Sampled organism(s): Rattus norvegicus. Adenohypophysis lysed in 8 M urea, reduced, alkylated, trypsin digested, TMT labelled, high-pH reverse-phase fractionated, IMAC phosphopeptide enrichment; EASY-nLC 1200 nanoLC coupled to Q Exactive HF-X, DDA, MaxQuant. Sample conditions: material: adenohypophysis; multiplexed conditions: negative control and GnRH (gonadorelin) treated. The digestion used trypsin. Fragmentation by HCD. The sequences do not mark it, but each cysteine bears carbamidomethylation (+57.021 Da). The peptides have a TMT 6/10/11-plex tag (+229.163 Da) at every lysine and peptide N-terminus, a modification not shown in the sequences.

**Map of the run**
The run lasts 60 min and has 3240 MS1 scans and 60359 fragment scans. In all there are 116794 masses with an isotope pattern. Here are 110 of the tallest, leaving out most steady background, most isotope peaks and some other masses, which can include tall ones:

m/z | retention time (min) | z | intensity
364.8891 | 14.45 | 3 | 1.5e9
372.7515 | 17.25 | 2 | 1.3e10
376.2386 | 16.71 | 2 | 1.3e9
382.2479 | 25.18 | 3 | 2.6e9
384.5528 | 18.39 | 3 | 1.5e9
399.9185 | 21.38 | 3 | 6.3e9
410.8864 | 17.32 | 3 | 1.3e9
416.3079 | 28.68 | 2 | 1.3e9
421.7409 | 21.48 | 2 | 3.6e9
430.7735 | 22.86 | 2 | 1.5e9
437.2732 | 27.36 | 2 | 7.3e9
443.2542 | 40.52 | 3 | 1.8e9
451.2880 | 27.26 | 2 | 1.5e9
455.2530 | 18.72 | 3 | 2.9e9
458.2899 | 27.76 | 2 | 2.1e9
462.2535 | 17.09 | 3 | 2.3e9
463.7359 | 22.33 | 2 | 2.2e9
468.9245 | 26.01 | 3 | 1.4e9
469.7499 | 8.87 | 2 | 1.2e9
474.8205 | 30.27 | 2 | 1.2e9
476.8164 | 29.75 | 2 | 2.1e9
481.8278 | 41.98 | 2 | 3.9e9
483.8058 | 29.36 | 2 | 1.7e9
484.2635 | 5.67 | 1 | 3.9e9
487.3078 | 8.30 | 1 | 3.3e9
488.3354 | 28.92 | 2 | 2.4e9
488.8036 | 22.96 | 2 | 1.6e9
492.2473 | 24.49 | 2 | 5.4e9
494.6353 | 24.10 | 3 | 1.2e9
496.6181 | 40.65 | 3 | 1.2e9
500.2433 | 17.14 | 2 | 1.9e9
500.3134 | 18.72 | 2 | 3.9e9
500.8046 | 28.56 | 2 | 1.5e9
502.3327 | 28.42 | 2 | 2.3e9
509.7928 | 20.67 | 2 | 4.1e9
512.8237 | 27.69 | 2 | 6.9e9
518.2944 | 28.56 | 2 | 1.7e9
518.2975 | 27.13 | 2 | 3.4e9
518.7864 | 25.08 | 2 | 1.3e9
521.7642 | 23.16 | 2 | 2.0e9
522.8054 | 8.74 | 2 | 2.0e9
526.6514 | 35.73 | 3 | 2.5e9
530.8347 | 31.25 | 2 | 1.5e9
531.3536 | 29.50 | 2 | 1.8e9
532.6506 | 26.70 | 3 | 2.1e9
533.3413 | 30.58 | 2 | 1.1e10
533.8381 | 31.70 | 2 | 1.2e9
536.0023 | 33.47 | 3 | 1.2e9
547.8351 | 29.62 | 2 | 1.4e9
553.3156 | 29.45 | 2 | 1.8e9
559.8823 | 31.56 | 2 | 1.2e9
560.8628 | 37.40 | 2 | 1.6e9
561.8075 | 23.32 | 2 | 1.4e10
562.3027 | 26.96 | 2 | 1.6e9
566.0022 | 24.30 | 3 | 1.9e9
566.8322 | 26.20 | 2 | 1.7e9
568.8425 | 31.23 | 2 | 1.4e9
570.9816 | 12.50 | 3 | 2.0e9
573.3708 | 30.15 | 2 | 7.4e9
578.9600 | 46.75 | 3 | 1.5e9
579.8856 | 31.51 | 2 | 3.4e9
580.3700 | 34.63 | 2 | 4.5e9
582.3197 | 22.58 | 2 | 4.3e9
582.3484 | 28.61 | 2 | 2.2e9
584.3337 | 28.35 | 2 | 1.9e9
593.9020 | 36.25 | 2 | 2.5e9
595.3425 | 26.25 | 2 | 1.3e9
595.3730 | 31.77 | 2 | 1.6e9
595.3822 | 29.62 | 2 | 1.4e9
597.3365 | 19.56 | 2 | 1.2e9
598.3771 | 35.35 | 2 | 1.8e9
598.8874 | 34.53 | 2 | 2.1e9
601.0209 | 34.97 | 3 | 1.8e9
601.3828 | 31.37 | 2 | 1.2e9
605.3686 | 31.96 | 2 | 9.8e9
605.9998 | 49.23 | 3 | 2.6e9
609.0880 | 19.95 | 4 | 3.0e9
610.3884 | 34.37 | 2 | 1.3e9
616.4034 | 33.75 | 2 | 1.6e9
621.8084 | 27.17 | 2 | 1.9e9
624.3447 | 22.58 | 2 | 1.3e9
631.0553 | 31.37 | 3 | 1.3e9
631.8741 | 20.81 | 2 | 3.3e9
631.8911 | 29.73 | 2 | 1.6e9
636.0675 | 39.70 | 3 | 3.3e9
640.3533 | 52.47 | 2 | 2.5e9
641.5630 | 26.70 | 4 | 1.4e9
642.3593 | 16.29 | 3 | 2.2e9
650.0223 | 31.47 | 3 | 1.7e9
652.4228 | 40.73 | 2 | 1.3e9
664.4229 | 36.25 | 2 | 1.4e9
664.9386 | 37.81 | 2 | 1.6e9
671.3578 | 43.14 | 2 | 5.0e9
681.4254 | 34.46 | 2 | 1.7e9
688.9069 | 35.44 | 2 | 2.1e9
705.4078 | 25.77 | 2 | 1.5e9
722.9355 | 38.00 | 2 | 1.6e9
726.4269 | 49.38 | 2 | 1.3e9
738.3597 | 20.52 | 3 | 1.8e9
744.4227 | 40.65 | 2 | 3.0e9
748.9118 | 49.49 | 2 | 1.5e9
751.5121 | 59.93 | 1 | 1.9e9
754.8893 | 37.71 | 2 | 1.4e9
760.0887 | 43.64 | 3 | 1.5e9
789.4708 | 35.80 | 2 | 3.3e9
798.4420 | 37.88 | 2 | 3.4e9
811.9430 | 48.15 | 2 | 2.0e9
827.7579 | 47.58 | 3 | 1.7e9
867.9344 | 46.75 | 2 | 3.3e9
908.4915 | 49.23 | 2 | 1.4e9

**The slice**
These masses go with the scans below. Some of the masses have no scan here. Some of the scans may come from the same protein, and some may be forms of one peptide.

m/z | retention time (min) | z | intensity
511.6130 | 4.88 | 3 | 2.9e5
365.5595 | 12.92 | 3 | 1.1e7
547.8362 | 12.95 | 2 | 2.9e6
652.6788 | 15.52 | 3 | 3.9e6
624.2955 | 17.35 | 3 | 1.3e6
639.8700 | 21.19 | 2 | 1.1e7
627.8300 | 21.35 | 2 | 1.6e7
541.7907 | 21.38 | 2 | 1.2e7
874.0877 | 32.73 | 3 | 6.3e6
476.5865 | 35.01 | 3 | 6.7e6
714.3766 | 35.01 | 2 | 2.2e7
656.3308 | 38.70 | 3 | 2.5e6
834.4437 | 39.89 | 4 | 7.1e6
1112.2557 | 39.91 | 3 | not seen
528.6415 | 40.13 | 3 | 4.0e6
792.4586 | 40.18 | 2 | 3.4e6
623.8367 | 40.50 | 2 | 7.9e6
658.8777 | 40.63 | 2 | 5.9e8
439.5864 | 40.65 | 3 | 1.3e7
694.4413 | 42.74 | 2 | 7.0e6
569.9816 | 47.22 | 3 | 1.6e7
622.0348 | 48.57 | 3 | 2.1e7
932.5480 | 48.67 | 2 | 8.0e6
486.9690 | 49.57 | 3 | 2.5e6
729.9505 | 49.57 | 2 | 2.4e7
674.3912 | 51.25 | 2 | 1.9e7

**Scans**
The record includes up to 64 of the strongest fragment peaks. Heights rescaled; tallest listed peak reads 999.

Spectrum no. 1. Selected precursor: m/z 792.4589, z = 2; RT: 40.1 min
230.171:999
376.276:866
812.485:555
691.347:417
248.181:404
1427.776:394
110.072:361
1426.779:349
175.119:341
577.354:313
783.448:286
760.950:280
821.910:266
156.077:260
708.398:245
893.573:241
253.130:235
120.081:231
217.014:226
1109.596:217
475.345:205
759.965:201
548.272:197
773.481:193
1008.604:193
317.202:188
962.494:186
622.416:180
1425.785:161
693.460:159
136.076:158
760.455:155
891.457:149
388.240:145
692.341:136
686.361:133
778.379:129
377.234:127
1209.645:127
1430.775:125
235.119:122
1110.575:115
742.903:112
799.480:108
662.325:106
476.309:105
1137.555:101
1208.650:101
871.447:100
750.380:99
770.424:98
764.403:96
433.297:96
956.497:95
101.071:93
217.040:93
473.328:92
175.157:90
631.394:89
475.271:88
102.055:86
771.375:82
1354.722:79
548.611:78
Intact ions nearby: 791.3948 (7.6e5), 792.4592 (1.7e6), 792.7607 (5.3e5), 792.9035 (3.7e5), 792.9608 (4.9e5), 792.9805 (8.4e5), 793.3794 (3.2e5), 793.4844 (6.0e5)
Peptide: SASTDSLAFVK
Probability correct: 99%
Identified fragments: 376.276 -> y1+ +K, 475.345 -> y2+ +V, 622.416 -> y3+ +F, 693.460 -> y4+ +A, 893.573 -> y6+ +SL, 1008.604 -> y7+ +D, 317.202 -> b1+ +S, 388.240 -> b2+ +A, 475.271 -> b3+ +S, 691.347 -> b5+ +TD, 778.379 -> b6+ +S, 891.457 -> b7+ +L, 962.494 -> b8+ +A, 1208.650 -> b10+ +FV, 750.380 -> a6+, 783.448 -> parent-H2O++, 120.081 -> Imm-F, 230.171 -> intact tag, 1209.645 -> b10+ isotope

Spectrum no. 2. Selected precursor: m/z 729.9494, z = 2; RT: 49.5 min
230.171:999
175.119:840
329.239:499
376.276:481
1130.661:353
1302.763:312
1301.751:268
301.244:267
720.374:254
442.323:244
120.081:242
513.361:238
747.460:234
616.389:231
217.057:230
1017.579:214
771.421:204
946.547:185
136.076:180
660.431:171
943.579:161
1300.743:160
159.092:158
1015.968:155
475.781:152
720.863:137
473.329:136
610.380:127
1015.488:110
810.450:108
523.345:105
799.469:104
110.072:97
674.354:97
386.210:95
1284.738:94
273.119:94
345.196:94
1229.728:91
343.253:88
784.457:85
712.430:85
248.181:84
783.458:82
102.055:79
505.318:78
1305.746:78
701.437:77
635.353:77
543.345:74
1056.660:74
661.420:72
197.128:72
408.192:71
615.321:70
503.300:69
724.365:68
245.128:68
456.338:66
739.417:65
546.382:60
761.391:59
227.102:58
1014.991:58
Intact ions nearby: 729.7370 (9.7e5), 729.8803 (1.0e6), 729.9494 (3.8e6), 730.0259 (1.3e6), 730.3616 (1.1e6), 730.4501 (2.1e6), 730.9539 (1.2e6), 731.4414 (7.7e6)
Peptide: VLAFSPVIIDR
Probability correct: 99%
Identified fragments: 175.119 -> y1+ +R, 712.430 -> y6+, 799.469 -> y7+ +S, 946.547 -> y8+ +F, 1017.579 -> y9+ +A, 1130.661 -> y10+ +L, 329.239 -> b1+ +V, 442.323 -> b2+ +L, 513.361 -> b3+ +A, 660.431 -> b4+ +F, 747.460 -> b5+ +S, 943.579 -> b7+ +PV, 1056.660 -> b8+ +I, 273.119 -> y2-NH3+, 301.244 -> a1+, 120.081 -> Imm-F, 230.171 -> intact tag

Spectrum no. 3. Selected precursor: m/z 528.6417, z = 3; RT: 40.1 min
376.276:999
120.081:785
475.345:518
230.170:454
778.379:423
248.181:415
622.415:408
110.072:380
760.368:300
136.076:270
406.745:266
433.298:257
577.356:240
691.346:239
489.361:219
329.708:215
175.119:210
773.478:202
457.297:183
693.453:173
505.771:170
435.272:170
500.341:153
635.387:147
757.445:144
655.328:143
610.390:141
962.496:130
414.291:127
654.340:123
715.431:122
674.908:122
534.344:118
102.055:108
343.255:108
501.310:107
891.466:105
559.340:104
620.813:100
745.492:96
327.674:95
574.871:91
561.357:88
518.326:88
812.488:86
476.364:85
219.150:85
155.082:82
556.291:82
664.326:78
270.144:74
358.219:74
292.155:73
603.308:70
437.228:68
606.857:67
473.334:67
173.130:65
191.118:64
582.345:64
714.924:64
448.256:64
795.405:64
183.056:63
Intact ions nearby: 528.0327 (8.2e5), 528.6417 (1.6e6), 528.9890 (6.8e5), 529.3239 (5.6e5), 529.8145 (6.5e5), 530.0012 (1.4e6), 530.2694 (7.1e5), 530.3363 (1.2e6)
Same neutral mass as scan 1, at another charge and at about the same time. The peaks in common include scan 1's b5+, b6+, b7+, b8+, y1+, y2+, y3+ and y4+.
Peptide: SASTDSLAFVK
Probability correct: 99%
Identified fragments: 376.276 -> y1+ +K, 475.345 -> y2+ +V, 622.415 -> y3+ +F, 693.453 -> y4+ +A, 691.346 -> b5+, 778.379 -> b6+ +S, 891.466 -> b7+ +L, 962.496 -> b8+ +A, 760.368 -> b6-H2O+, 120.081 -> Imm-F, 230.170 -> intact tag

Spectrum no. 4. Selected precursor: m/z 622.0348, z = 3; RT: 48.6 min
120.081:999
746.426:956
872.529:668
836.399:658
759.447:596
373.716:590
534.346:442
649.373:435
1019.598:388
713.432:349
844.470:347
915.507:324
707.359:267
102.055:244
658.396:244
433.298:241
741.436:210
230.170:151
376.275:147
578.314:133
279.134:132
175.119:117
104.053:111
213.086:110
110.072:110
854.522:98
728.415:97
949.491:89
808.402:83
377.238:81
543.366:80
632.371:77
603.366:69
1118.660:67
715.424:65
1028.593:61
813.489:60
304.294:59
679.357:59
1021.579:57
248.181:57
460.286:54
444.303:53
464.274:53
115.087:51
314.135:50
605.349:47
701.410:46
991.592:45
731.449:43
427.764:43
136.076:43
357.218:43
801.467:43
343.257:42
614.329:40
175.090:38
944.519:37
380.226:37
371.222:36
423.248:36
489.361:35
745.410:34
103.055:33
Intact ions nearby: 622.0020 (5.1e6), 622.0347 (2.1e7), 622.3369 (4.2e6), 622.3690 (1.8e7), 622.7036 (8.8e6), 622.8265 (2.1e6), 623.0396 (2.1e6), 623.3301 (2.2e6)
Peptide: LTVDTIFVPN[+0.9840]TGK
Probability correct: 99%
Identified fragments: 376.275 -> y1+ +K, 433.298 -> y2+ +G, 534.346 -> y3+ +T, 649.373 -> y4+ +N[+0.9840], 746.426 -> y5+ +P, 373.716 -> y5++, 423.248 -> y6++ +V, 343.257 -> b1+ +L, 444.303 -> b2+ +T, 543.366 -> b3+ +V, 658.396 -> b4+ +D, 759.447 -> b5+ +T, 872.529 -> b6+ +I, 1019.598 -> b7+ +F, 1118.660 -> b8+ +V, 728.415 -> y5-H2O+, 741.436 -> b5-H2O+, 854.522 -> b6-H2O+, 731.449 -> a5+, 213.086 -> PN[+0.9840] internal, 314.135 -> PN[+0.9840]T internal, 120.081 -> Imm-F, 230.170 -> intact tag

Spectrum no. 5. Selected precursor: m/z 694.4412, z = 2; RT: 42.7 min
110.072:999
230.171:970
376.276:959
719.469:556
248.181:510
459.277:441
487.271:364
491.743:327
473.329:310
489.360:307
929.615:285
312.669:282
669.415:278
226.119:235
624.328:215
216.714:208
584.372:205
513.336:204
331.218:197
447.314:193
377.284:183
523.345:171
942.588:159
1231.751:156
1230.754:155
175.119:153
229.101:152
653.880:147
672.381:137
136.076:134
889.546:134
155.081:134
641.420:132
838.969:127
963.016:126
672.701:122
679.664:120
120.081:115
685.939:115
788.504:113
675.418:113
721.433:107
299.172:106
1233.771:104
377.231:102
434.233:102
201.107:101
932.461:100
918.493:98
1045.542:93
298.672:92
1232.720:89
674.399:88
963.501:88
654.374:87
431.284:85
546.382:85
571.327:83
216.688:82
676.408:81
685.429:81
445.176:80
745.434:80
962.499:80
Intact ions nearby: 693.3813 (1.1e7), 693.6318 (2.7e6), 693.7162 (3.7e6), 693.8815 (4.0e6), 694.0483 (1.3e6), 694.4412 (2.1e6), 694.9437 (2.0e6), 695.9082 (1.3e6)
Peptide: TQPIPVFK
Probability correct: 95%
Identified fragments: 376.276 -> y1+ +K, 523.345 -> y2+ +F, 719.469 -> y4+ +PV, 929.615 -> y6+ +PI, 331.218 -> b1+ +T, 459.277 -> b2+ +Q, 669.415 -> b4+ +PI, 431.284 -> a2+, 641.420 -> a4+, 685.429 -> parent-H2O++, 120.081 -> Imm-F, 230.171 -> intact tag

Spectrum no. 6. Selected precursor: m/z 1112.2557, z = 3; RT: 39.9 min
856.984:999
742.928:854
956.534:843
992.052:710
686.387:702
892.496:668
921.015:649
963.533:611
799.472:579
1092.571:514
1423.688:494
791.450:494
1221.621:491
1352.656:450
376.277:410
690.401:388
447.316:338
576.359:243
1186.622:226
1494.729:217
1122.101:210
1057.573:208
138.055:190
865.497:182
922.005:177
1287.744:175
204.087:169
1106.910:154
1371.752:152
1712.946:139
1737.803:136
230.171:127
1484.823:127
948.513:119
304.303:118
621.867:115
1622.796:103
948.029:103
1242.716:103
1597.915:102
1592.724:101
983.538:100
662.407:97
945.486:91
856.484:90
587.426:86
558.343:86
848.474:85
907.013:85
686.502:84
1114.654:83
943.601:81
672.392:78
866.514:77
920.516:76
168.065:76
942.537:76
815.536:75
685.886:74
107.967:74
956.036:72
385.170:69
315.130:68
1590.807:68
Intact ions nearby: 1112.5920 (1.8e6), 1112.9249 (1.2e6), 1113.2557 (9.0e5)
Peptide: KVEQGNQELLDQAAMEEATTNEAK
Probability correct: 99%
Identified fragments: 376.277 -> y1+ +K, 447.316 -> y2+ +A, 576.359 -> y3+ +E, 690.401 -> y4+ +N, 791.450 -> y5+ +T, 892.496 -> y6+ +T, 963.533 -> y7+ +A, 1092.571 -> y8+ +E, 1221.621 -> y9+ +E, 1352.656 -> y10+ +M, 1423.688 -> y11+ +A, 1494.729 -> y12+ +A, 1622.796 -> y13+ +Q, 1737.803 -> y14+ +D, 587.426 -> b1+ +K, 686.502 -> b2+ +V, 815.536 -> b3+ +E, 943.601 -> b4+ +Q, 1114.654 -> b6+ +GN, 1242.716 -> b7+ +Q, 621.867 -> b7++, 1371.752 -> b8+ +E, 686.387 -> b8++, 742.928 -> b9++ +L, 1597.915 -> b10+ +L, 799.472 -> b10++, 1712.946 -> b11+ +D, 856.984 -> b11++, 921.015 -> b12++ +Q, 956.534 -> b13++ +A, 992.052 -> b14++ +A, 1057.573 -> b15++ +M, 1122.101 -> b16++ +E, 1186.622 -> b17++ +E, 558.343 -> y3-H2O+, 672.392 -> y4-H2O+, 848.474 -> b11-NH3++, 948.029 -> b13-NH3++, 983.538 -> b14-NH3++, 315.130 -> EQG internal, 230.171 -> intact tag

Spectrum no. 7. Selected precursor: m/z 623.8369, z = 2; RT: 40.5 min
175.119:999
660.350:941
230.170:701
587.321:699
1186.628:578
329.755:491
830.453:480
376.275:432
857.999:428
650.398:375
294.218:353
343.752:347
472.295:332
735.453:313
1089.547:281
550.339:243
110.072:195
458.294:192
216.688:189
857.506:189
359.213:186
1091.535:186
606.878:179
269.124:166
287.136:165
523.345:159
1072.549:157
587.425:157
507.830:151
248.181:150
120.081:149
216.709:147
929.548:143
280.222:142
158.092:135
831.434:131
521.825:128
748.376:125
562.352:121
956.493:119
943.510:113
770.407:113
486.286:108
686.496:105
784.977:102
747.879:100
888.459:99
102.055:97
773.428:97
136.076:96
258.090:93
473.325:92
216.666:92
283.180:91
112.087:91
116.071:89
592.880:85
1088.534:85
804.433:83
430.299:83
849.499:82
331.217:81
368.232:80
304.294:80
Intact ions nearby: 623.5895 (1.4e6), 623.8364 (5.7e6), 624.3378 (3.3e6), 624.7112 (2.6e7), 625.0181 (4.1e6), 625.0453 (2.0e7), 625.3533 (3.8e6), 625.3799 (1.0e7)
Peptide: ELDWGIER
Probability correct: 40%
Other contenders: anything else [60%]
Identified fragments: 175.119 -> y1+ +R, 660.350 -> y5+, 888.459 -> y7+ +LD, 359.213 -> b1+ +E, 472.295 -> b2+ +L, 587.321 -> b3+ +D, 943.510 -> b6+ +WGI, 1072.549 -> b7+ +E, 158.092 -> y1-NH3+, 287.136 -> y2-NH3+, 331.217 -> a1+, 102.055 -> Imm-E, 112.087 -> Imm-R-NH3, 230.170 -> intact tag

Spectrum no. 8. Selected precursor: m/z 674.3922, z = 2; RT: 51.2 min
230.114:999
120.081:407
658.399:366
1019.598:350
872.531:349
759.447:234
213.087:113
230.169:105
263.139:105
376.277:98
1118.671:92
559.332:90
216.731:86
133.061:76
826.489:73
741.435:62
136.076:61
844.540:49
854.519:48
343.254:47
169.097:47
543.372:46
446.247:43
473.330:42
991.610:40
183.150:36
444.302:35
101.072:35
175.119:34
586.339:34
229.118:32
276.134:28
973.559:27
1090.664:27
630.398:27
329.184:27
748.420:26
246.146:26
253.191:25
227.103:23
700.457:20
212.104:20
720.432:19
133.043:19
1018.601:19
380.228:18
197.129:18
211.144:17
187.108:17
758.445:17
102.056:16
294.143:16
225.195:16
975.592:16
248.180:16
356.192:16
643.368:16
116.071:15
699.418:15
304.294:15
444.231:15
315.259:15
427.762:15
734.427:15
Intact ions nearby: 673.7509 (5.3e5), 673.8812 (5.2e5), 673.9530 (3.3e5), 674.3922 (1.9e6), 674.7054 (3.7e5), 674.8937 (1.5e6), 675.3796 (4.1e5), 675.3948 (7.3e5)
Against scan 4, this peptide measures about 516.31 Da lighter. Shared peaks include scan 4's b1+, b2+, b3+, b4+, b5+, b6+, b7+ and b8+. Moved by the same mass: that scan's y4+ to 133.061 (y1+ here), y5+ to 230.114 (y2+ here).
Peptide: LTVDTIFVPN
Probability correct: 99%
Identified fragments: 133.061 -> y1+ +N, 230.114 -> y2+ +P, 329.184 -> y3+ +V, 343.254 -> b1+ +L, 444.302 -> b2+ +T, 543.372 -> b3+ +V, 658.399 -> b4+ +D, 759.447 -> b5+ +T, 872.531 -> b6+ +I, 1019.598 -> b7+ +F, 1118.671 -> b8+ +V, 212.104 -> y2-H2O+, 213.087 -> y2-NH3+, 741.435 -> b5-H2O+, 854.519 -> b6-H2O+, 315.259 -> a1+, 844.540 -> a6+, 991.610 -> a7+, 197.129 -> VP internal, 120.081 -> Imm-F, 230.169 -> intact tag

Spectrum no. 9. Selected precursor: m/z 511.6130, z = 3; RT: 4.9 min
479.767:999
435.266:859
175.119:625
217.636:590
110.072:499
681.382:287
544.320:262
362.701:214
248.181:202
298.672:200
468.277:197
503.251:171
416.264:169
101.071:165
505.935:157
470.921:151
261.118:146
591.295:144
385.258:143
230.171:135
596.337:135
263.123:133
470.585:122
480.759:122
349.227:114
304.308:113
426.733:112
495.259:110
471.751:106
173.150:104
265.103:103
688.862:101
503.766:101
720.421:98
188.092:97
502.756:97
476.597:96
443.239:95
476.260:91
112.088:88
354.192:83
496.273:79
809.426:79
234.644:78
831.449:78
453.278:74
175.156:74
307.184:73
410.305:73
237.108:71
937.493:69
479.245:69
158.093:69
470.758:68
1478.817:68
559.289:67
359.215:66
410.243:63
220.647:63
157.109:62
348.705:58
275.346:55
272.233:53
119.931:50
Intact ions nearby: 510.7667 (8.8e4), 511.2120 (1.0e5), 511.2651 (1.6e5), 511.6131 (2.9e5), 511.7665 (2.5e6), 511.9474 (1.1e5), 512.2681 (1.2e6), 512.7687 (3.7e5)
Peptide: THQQQHQAAVR
Probability correct: 99%
Identified fragments: 175.119 -> y1+ +R, 416.264 -> y4+ +AAV, 544.320 -> y5+ +Q, 681.382 -> y6+ +H, 937.493 -> y8+ +QQ, 468.277 -> b2+ +TH, 234.644 -> b2++, 596.337 -> b3+ +Q, 298.672 -> b3++, 362.701 -> b4++ +Q, 426.733 -> b5++ +Q, 495.259 -> b6++ +H, 559.289 -> b7++ +Q, 157.109 -> y1-H2O+, 158.093 -> y1-NH3+, 354.192 -> b4-NH3++, 505.935 -> parent-NH3+++, 101.071 -> Imm-Q, 110.072 -> Imm-H, 112.088 -> Imm-R-NH3, 230.171 -> intact tag

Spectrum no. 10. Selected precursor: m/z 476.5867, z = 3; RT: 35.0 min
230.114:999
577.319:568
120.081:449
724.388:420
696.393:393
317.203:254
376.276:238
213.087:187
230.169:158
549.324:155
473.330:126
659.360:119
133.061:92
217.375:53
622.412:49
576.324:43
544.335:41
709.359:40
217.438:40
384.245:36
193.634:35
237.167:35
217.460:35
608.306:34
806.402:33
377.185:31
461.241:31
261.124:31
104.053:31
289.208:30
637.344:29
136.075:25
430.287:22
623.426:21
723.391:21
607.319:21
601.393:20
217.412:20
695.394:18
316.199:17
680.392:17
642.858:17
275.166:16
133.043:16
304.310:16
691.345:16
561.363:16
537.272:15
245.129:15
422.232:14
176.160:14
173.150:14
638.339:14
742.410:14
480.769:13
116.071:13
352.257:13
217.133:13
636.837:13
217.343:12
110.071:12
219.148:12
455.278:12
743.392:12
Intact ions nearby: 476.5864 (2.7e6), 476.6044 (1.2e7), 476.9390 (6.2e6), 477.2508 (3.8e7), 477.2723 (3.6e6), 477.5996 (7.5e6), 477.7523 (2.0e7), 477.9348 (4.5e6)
Peptide: ACFTMDPK
Probability correct: 95%
Identified fragments: 376.276 -> y1+ +K, 473.330 -> y2+ +P, 237.167 -> y2++, 461.241 -> b2+ +AC, 608.306 -> b3+ +F, 709.359 -> b4+ +T, 691.345 -> b4-H2O+, 104.053 -> Imm-M, 120.081 -> Imm-F, 133.043 -> Imm-C(cam), 230.169 -> intact tag

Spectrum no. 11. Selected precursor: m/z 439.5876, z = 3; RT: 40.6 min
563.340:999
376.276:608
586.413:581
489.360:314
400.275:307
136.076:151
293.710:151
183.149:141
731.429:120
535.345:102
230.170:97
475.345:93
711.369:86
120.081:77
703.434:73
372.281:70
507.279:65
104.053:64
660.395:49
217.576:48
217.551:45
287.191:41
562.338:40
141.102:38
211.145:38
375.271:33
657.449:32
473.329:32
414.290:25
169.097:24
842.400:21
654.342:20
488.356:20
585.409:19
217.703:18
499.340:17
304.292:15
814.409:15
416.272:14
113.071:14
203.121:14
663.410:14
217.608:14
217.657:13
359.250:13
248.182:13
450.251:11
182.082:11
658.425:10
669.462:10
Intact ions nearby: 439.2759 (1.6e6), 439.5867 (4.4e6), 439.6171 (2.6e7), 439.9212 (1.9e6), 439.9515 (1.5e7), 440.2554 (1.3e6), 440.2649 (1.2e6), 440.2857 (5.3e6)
Peptide: GYGFGMVK
Probability correct: 99%
Identified fragments: 376.276 -> y1+ +K, 475.345 -> y2+ +V, 663.410 -> y4+ +GM, 287.191 -> b1+ +G, 450.251 -> b2+ +Y, 507.279 -> b3+ +G, 654.342 -> b4+ +F, 711.369 -> b5+ +G, 842.400 -> b6+ +M, 359.250 -> y1-NH3+, 814.409 -> a6+, 104.053 -> Imm-M, 120.081 -> Imm-F, 136.076 -> Imm-Y, 230.170 -> intact tag

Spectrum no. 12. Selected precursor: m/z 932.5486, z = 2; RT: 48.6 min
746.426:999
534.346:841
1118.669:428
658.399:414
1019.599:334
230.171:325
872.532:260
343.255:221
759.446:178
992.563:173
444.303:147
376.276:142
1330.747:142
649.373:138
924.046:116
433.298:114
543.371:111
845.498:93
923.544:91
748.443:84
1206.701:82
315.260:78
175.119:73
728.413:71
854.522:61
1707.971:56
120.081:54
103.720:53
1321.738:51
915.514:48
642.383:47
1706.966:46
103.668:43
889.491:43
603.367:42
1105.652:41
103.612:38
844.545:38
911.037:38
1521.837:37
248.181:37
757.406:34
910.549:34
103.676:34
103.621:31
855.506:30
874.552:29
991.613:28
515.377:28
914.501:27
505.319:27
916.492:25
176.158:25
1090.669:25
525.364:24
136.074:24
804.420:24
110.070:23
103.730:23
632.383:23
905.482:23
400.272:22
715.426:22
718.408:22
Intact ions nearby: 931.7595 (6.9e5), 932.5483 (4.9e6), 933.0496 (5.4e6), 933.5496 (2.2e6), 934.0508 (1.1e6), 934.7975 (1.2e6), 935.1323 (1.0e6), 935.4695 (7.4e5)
Same neutral mass as scan 4, in a different charge state and at about the same time. The peaks in common include scan 4's b6+, b7+, b8+, y1+, y2+, y3+, y4+ and y5+.
Peptide: LTVDTIFVPN[+0.9840]TGK
Probability correct: 99%
Identified fragments: 376.276 -> y1+ +K, 433.298 -> y2+ +G, 534.346 -> y3+ +T, 649.373 -> y4+ +N[+0.9840], 746.426 -> y5+ +P, 845.498 -> y6+ +V, 992.563 -> y7+ +F, 1105.652 -> y8+ +I, 1206.701 -> y9+ +T, 1521.837 -> y12+ +TVD, 343.255 -> b1+ +L, 444.303 -> b2+ +T, 543.371 -> b3+ +V, 658.399 -> b4+ +D, 759.446 -> b5+ +T, 872.532 -> b6+ +I, 1019.599 -> b7+ +F, 1118.669 -> b8+ +V, 1330.747 -> b10+ +PN[+0.9840], 728.413 -> y5-H2O+, 525.364 -> b3-H2O+, 854.522 -> b6-H2O+, 315.260 -> a1+, 515.377 -> a3+, 1090.669 -> a8+, 923.544 -> parent-H2O++, 120.081 -> Imm-F, 230.171 -> intact tag, 924.046 -> parent-H2O++ isotope

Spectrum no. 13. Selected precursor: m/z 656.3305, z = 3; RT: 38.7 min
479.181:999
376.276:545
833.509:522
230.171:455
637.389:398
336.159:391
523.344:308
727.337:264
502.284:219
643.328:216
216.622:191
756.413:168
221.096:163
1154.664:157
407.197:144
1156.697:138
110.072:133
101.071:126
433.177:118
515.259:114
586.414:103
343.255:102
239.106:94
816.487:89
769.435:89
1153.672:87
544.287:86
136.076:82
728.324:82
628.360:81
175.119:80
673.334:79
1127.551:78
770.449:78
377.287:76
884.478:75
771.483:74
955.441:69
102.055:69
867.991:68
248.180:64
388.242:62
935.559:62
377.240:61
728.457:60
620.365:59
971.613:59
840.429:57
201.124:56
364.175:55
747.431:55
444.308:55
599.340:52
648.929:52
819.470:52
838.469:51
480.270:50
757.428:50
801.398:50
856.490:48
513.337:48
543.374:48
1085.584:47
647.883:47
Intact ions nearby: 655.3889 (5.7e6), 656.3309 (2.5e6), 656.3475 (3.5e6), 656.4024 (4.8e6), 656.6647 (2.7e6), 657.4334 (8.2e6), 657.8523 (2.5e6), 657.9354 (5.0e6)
Peptide: YSYLQQDLPDNPER
Probability correct: 99%
Identified fragments: 175.119 -> y1+ +R, 515.259 -> y4+ +NPE, 727.337 -> y6+ +PD, 364.175 -> y6++, 840.429 -> y7+ +L, 955.441 -> y8+ +D, 480.270 -> b2+ +YS, 643.328 -> b3+ +Y, 756.413 -> b4+ +L, 884.478 -> b5+ +Q, 1127.551 -> b7+ +QD, 101.071 -> Imm-Q, 102.055 -> Imm-E, 136.076 -> Imm-Y, 230.171 -> intact tag

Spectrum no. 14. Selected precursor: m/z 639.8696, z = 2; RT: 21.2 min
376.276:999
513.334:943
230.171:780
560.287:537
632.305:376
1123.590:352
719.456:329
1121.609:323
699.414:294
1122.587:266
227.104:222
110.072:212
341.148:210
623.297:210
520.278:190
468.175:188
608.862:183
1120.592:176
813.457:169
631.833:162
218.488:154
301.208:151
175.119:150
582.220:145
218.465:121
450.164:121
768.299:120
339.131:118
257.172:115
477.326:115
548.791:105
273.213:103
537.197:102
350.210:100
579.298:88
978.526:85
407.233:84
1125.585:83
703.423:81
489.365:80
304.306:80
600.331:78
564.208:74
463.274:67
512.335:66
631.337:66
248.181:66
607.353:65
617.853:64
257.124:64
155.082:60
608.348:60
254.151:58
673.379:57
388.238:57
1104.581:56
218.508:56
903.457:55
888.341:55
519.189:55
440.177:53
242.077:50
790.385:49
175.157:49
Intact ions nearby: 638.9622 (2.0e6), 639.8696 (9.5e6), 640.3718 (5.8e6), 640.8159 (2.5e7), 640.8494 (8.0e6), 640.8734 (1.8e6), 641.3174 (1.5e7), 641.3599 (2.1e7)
Peptide: ASGN[+0.9840]LETK
Probability correct: 90%
Other contenders: ASGN[+0.9840]IETK [5%]
Leucine and isoleucine cannot be told apart here.
Identified fragments, assuming the first: 376.276 -> y1+ +K, 477.326 -> y2+ +T, 719.456 -> y4+ +LE, 978.526 -> y7+ +SGN[+0.9840], 301.208 -> b1+ +A, 388.238 -> b2+ +S, 560.287 -> b4+ +GN[+0.9840], 673.379 -> b5+ +L, 903.457 -> b7+ +ET, 273.213 -> a1+, 230.171 -> intact tag

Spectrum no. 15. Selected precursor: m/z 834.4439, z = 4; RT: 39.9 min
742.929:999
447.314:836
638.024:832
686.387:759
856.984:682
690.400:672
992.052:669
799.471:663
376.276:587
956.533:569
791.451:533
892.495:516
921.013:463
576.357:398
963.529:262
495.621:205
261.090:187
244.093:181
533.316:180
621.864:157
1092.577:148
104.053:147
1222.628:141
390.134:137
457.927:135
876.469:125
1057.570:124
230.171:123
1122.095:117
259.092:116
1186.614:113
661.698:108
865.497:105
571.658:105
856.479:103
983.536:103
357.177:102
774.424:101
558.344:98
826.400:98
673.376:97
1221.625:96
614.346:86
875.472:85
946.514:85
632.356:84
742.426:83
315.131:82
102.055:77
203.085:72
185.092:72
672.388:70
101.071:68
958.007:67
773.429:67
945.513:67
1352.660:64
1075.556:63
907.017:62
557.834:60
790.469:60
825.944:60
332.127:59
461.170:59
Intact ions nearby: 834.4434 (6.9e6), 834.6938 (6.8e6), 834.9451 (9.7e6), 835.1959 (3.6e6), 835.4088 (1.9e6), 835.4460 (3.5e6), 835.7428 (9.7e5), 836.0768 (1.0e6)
Same neutral mass as scan 6, in a different charge state and at about the same time. Shared peaks include that scan's y3+, y4+, y5+, y6+, y7+, y8+, y9+ and y10+.
Peptide: KVEQGNQELLDQAAMEEATTNEAK
Probability correct: 99%
Identified fragments: 376.276 -> y1+ +K, 447.314 -> y2+ +A, 576.357 -> y3+ +E, 690.400 -> y4+ +N, 791.451 -> y5+ +T, 892.495 -> y6+ +T, 963.529 -> y7+ +A, 1092.577 -> y8+ +E, 1221.625 -> y9+ +E, 1352.660 -> y10+ +M, 557.834 -> b6++, 621.864 -> b7++ +Q, 686.387 -> b8++ +E, 742.929 -> b9++ +L, 799.471 -> b10++ +L, 856.984 -> b11++ +D, 921.013 -> b12++ +Q, 956.533 -> b13++ +A, 992.052 -> b14++ +A, 1057.570 -> b15++ +M, 1122.095 -> b16++ +E, 1186.614 -> b17++ +E, 558.344 -> y3-H2O+, 672.388 -> y4-H2O+, 673.376 -> y4-NH3+, 774.424 -> y5-NH3+, 875.472 -> y6-NH3+, 946.514 -> y7-NH3+, 1075.556 -> y8-NH3+, 790.469 -> b10-H2O++, 983.536 -> b14-NH3++, 203.085 -> AM internal, 244.093 -> DQ internal, 259.092 -> EE internal, 261.090 -> ME internal, 315.131 -> EQG internal, 332.127 -> AME internal, 357.177 -> VEQ internal, 390.134 -> MEE internal, 461.170 -> AMEE internal, 101.071 -> Imm-Q, 102.055 -> Imm-E, 104.053 -> Imm-M, 230.171 -> intact tag, 1222.628 -> y9+ isotope

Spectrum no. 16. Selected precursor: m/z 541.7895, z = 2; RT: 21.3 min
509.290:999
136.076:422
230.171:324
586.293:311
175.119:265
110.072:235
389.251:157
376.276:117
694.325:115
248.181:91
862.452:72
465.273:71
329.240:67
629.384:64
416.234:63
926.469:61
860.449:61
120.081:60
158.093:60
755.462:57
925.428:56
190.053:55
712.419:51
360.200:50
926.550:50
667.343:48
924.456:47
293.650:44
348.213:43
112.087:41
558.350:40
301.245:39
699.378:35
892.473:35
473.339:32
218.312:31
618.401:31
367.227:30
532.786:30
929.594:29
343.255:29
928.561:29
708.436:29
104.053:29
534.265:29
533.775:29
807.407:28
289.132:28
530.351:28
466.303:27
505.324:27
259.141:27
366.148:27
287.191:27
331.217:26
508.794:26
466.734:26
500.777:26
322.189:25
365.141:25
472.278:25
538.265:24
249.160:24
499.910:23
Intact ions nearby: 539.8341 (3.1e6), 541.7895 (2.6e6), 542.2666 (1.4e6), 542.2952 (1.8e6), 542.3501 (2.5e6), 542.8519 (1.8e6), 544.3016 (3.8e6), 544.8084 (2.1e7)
Peptide: ADYN[+0.9840]LTR
Probability correct: 95%
Identified fragments: 175.119 -> y1+ +R, 389.251 -> y3+ +LT, 667.343 -> y5+ +YN[+0.9840], 416.234 -> b2+ +AD, 694.325 -> b4+ +YN[+0.9840], 807.407 -> b5+ +L, 158.093 -> y1-NH3+, 259.141 -> y2-NH3+, 532.786 -> parent-H2O++, 112.087 -> Imm-R-NH3, 136.076 -> Imm-Y, 230.171 -> intact tag

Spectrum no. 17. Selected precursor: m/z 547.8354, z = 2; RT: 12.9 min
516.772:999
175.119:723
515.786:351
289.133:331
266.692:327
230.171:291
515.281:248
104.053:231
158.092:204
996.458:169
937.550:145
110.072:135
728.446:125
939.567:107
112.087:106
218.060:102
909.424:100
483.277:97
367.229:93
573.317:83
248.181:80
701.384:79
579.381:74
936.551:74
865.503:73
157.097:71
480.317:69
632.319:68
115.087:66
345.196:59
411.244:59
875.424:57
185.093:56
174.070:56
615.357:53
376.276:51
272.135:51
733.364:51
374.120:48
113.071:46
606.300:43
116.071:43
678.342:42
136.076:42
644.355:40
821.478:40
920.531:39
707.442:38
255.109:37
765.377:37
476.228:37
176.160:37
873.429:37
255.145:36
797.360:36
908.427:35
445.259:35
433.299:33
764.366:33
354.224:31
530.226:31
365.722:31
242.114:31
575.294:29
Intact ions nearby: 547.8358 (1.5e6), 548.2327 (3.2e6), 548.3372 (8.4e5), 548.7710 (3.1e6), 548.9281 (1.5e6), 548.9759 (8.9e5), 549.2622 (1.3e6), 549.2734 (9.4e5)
Peptide: HLVQNVR
Probability correct: 99%
Identified fragments: 175.119 -> y1+ +R, 615.357 -> y5+, 728.446 -> y6+ +L, 367.229 -> b1+ +H, 480.317 -> b2+ +L, 579.381 -> b3+ +V, 707.442 -> b4+ +Q, 354.224 -> b4++, 821.478 -> b5+ +N, 411.244 -> b5++, 158.092 -> y1-NH3+, 110.072 -> Imm-H, 112.087 -> Imm-R-NH3, 230.171 -> intact tag

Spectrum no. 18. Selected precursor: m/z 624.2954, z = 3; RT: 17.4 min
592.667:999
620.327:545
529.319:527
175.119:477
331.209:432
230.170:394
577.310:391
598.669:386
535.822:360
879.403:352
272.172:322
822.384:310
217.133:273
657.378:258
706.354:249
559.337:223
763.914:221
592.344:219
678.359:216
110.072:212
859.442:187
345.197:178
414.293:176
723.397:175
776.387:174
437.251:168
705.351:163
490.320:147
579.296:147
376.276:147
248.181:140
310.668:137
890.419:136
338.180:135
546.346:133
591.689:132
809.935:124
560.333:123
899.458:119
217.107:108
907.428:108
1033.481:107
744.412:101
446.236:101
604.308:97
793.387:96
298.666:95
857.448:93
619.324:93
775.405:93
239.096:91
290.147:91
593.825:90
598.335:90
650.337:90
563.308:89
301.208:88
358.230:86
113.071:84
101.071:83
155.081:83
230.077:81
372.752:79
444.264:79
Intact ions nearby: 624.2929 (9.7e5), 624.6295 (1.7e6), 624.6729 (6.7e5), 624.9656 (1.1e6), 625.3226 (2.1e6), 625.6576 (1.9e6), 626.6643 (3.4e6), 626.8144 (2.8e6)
Peptide: YGEAGDGPGW[+31.9898]GGPHPR
Probability correct: 90%
Identified fragments: 175.119 -> y1+ +R, 272.172 -> y2+ +P, 563.308 -> y5+ +GPH, 620.327 -> y6+ +G, 310.668 -> y6++, 579.296 -> b3+ +YGE, 650.337 -> b4+ +A, 822.384 -> b6+ +GD, 879.403 -> b7+ +G, 1033.481 -> b9+ +PG, 230.077 -> GDG internal, 110.072 -> Imm-H, 230.170 -> intact tag

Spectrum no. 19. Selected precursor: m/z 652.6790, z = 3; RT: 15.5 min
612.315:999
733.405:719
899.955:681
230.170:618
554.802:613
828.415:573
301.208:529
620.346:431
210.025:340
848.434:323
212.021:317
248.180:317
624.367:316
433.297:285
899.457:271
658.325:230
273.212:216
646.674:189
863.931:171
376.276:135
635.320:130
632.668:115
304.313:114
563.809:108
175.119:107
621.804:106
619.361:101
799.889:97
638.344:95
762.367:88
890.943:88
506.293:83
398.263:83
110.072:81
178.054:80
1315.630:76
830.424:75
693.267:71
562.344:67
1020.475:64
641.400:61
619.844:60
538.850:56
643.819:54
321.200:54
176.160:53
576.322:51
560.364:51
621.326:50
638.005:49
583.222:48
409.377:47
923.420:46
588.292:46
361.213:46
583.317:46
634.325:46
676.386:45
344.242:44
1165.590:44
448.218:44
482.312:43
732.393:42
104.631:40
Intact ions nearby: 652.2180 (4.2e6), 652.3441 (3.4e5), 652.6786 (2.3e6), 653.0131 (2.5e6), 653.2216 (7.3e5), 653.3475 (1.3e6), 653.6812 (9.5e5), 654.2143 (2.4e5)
Peptide: APSRPPTGDDGGGEGK
Probability correct: 99%
Identified fragments: 376.276 -> y1+ +K, 433.297 -> y2+ +G, 562.344 -> y3+ +E, 619.361 -> y4+ +G, 676.386 -> y5+ +G, 733.405 -> y6+ +G, 848.434 -> y7+ +D, 1020.475 -> y9+ +GD, 1315.630 -> y12+ +PPT, 658.325 -> y12++, 828.415 -> y15++ +PSR, 301.208 -> b1+ +A, 398.263 -> b2+ +P, 641.400 -> b4+ +SR, 321.200 -> b4++, 554.802 -> b9++, 612.315 -> b10++ +D, 762.367 -> b14++, 830.424 -> y7-H2O+, 624.367 -> b4-NH3+, 361.213 -> b5-NH3++, 273.212 -> a1+, 646.674 -> parent-H2O+++, 230.170 -> intact tag

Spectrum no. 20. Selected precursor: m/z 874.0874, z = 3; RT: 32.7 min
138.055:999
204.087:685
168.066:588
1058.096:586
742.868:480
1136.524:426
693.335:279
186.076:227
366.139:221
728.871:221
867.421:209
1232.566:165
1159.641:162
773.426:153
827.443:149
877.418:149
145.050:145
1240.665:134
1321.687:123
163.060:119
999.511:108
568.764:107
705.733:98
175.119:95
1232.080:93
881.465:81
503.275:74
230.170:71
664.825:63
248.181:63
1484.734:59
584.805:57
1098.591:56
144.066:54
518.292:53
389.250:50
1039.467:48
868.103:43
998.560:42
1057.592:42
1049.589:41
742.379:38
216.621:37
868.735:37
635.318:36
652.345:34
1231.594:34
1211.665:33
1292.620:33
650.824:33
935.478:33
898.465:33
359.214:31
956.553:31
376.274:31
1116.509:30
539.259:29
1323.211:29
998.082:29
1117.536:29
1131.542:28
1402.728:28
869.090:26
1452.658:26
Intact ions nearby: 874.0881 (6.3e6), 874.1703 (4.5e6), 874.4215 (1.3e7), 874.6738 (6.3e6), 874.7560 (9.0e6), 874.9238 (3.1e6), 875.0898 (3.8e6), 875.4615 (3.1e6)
Peptide: ECKEYCGVPGDGYEELTR
Probability correct: 99%
Identified fragments: 175.119 -> y1+ +R, 389.250 -> y3+ +LT, 518.292 -> y4+ +E, 867.421 -> y7+ +GYE, 1039.467 -> y9+ +GD, 1136.524 -> y10+ +P, 568.764 -> y10++, 1292.620 -> y12+ +GV, 1452.658 -> y13+ +C, 1131.542 -> y17++, 359.214 -> b1+ +E, 503.275 -> b4++ +CKE, 584.805 -> b5++ +Y, 664.825 -> b6++ +C, 693.335 -> b7++ +G, 1484.734 -> b8+ +V, 742.868 -> b8++, 877.418 -> b11++ +PGD, 1116.509 -> b15++, 230.170 -> intact tag

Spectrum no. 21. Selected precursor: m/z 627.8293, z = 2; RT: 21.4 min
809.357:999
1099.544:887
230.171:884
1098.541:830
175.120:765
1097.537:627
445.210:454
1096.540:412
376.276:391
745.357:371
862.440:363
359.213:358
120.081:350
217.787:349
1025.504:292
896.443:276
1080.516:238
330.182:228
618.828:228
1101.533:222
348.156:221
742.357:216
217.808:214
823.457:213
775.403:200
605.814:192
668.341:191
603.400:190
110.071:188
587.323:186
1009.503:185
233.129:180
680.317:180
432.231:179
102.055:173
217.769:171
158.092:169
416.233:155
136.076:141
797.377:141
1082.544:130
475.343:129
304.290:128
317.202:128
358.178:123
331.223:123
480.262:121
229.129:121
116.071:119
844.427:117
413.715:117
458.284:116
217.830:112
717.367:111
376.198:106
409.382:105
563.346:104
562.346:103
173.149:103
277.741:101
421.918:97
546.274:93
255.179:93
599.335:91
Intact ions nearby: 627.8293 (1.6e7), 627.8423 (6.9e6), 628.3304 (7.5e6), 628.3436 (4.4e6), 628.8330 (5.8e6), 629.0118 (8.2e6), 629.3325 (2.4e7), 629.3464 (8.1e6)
Peptide: EVESTSFAR
Probability correct: 99%
Identified fragments: 175.120 -> y1+ +R, 480.262 -> y4+ +SFA, 668.341 -> y6+ +ST, 797.377 -> y7+ +E, 896.443 -> y8+ +V, 359.213 -> b1+ +E, 458.284 -> b2+ +V, 587.323 -> b3+ +E, 775.403 -> b5+ +ST, 862.440 -> b6+ +S, 1009.503 -> b7+ +F, 158.092 -> y1-NH3+, 229.129 -> y2-NH3+, 376.198 -> y3-NH3+, 844.427 -> b6-H2O+, 331.223 -> a1+, 618.828 -> parent-H2O++, 102.055 -> Imm-E, 120.081 -> Imm-F, 230.171 -> intact tag

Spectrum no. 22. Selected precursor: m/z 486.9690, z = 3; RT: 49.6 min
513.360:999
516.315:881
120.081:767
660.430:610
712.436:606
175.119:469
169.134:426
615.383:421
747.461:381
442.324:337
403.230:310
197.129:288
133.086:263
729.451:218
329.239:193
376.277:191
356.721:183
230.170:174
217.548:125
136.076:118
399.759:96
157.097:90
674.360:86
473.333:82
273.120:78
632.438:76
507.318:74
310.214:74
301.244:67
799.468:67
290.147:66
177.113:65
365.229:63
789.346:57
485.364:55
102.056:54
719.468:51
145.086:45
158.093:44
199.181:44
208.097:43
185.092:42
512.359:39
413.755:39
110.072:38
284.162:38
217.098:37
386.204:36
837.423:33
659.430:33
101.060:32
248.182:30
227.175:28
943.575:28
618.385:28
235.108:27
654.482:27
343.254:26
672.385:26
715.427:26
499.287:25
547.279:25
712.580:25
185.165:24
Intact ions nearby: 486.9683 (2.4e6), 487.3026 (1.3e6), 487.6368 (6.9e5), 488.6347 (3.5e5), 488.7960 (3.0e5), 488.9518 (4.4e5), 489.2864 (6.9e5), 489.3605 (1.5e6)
Same neutral mass as scan 2, at another charge and at about the same time. The peaks in common include that scan's b2+, b3+, b4+, b5+, b7+, y1+, y6+ and y7+.
Peptide: VLAFSPVIIDR
Probability correct: 99%
Identified fragments: 175.119 -> y1+ +R, 290.147 -> y2+ +D, 403.230 -> y3+ +I, 516.315 -> y4+ +I, 615.383 -> y5+ +V, 712.436 -> y6+ +P, 356.721 -> y6++, 799.468 -> y7+ +S, 329.239 -> b1+ +V, 442.324 -> b2+ +L, 513.360 -> b3+ +A, 660.430 -> b4+ +F, 747.461 -> b5+ +S, 943.575 -> b7+ +PV, 158.093 -> y1-NH3+, 273.120 -> y2-NH3+, 386.204 -> y3-NH3+, 499.287 -> y4-NH3+, 729.451 -> b5-H2O+, 301.244 -> a1+, 485.364 -> a3+, 632.438 -> a4+, 719.468 -> a5+, 157.097 -> SP-CO internal, 169.134 -> PV-CO internal, 185.092 -> SP internal, 197.129 -> PV internal, 199.181 -> II-CO internal, 217.098 -> FS-H2O internal, 227.175 -> II internal, 235.108 -> FS internal, 284.162 -> SPV internal, 310.214 -> PVI internal, 120.081 -> Imm-F, 230.170 -> intact tag

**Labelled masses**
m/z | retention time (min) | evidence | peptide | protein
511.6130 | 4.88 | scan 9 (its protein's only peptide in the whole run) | THQQQHQAAVR | Znf574 (rests on one peptide)
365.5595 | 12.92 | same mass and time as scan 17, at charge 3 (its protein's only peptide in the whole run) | HLVQNVR | Hs6st1 (rests on one peptide)
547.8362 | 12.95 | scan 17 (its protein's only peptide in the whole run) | HLVQNVR | Hs6st1 (rests on one peptide)
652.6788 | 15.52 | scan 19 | APSRPPTGDDGGGEGK | Lrba
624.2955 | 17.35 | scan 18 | YGEAGDGPGW[+31.9898]GGPHPR | Vars1
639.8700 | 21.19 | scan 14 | ASGN[+0.9840]LETK | Vdac3
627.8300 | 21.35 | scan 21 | EVESTSFAR | Ambp
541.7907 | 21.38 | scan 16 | ADYN[+0.9840]LTR | Vars1
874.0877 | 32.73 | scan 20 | ECKEYCGVPGDGYEELTR | Ambp
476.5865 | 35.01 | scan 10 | ACFTMDPK | Vars1
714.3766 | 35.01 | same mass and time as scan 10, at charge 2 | ACFTMDPK | Vars1
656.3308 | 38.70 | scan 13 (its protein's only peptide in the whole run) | YSYLQQDLPDNPER | Trim27 (rests on one peptide)
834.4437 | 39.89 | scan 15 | KVEQGNQELLDQAAMEEATTNEAK | Lrba
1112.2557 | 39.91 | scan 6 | KVEQGNQELLDQAAMEEATTNEAK | Lrba
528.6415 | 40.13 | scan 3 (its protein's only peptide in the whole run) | SASTDSLAFVK | Crat (rests on one peptide)
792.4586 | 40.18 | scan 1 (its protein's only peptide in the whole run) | SASTDSLAFVK | Crat (rests on one peptide)
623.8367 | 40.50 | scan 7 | ELDWGIER (only a guess) | Card19, if the peptide is right
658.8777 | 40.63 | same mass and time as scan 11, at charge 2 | GYGFGMVK | Vdac3
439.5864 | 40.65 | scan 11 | GYGFGMVK | Vdac3
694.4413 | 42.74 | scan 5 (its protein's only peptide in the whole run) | TQPIPVFK | Rsbn1 (rests on one peptide)
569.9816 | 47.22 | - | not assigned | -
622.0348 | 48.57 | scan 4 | LTVDTIFVPN[+0.9840]TGK | Vdac3
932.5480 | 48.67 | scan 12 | LTVDTIFVPN[+0.9840]TGK | Vdac3
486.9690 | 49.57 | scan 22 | VLAFSPVIIDR | Card19
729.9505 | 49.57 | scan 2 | VLAFSPVIIDR | Card19
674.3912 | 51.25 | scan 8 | LTVDTIFVPN | Vdac3

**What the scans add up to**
- Scans 4, 8, 11, 12 and 14: 4 peptides of Non-selective voltage-gated ion channel VDAC3 (Vdac3, Q9R1Z0). These scans cover residues 21-28, 54-61 and 97-109 of its 283 residues.
- Scans 6, 15 and 19: 2 peptides of Lipopolysaccharide-responsive and beige-like anchor protein (Lrba, A0A0G2JYR4). These scans cover residues 8-23 and 1017-1040 of its 2883 residues.
- Scans 10, 16 and 18: 3 peptides of Valine--tRNA ligase (Vars1, Q04462). These scans cover residues 24-39, 443-450 and 1123-1129 of its 1264 residues.
- Scans 20 and 21: 2 peptides of Protein AMBP (Ambp, Q64240). These scans cover residues 193-201 and 331-348 of its 349 residues.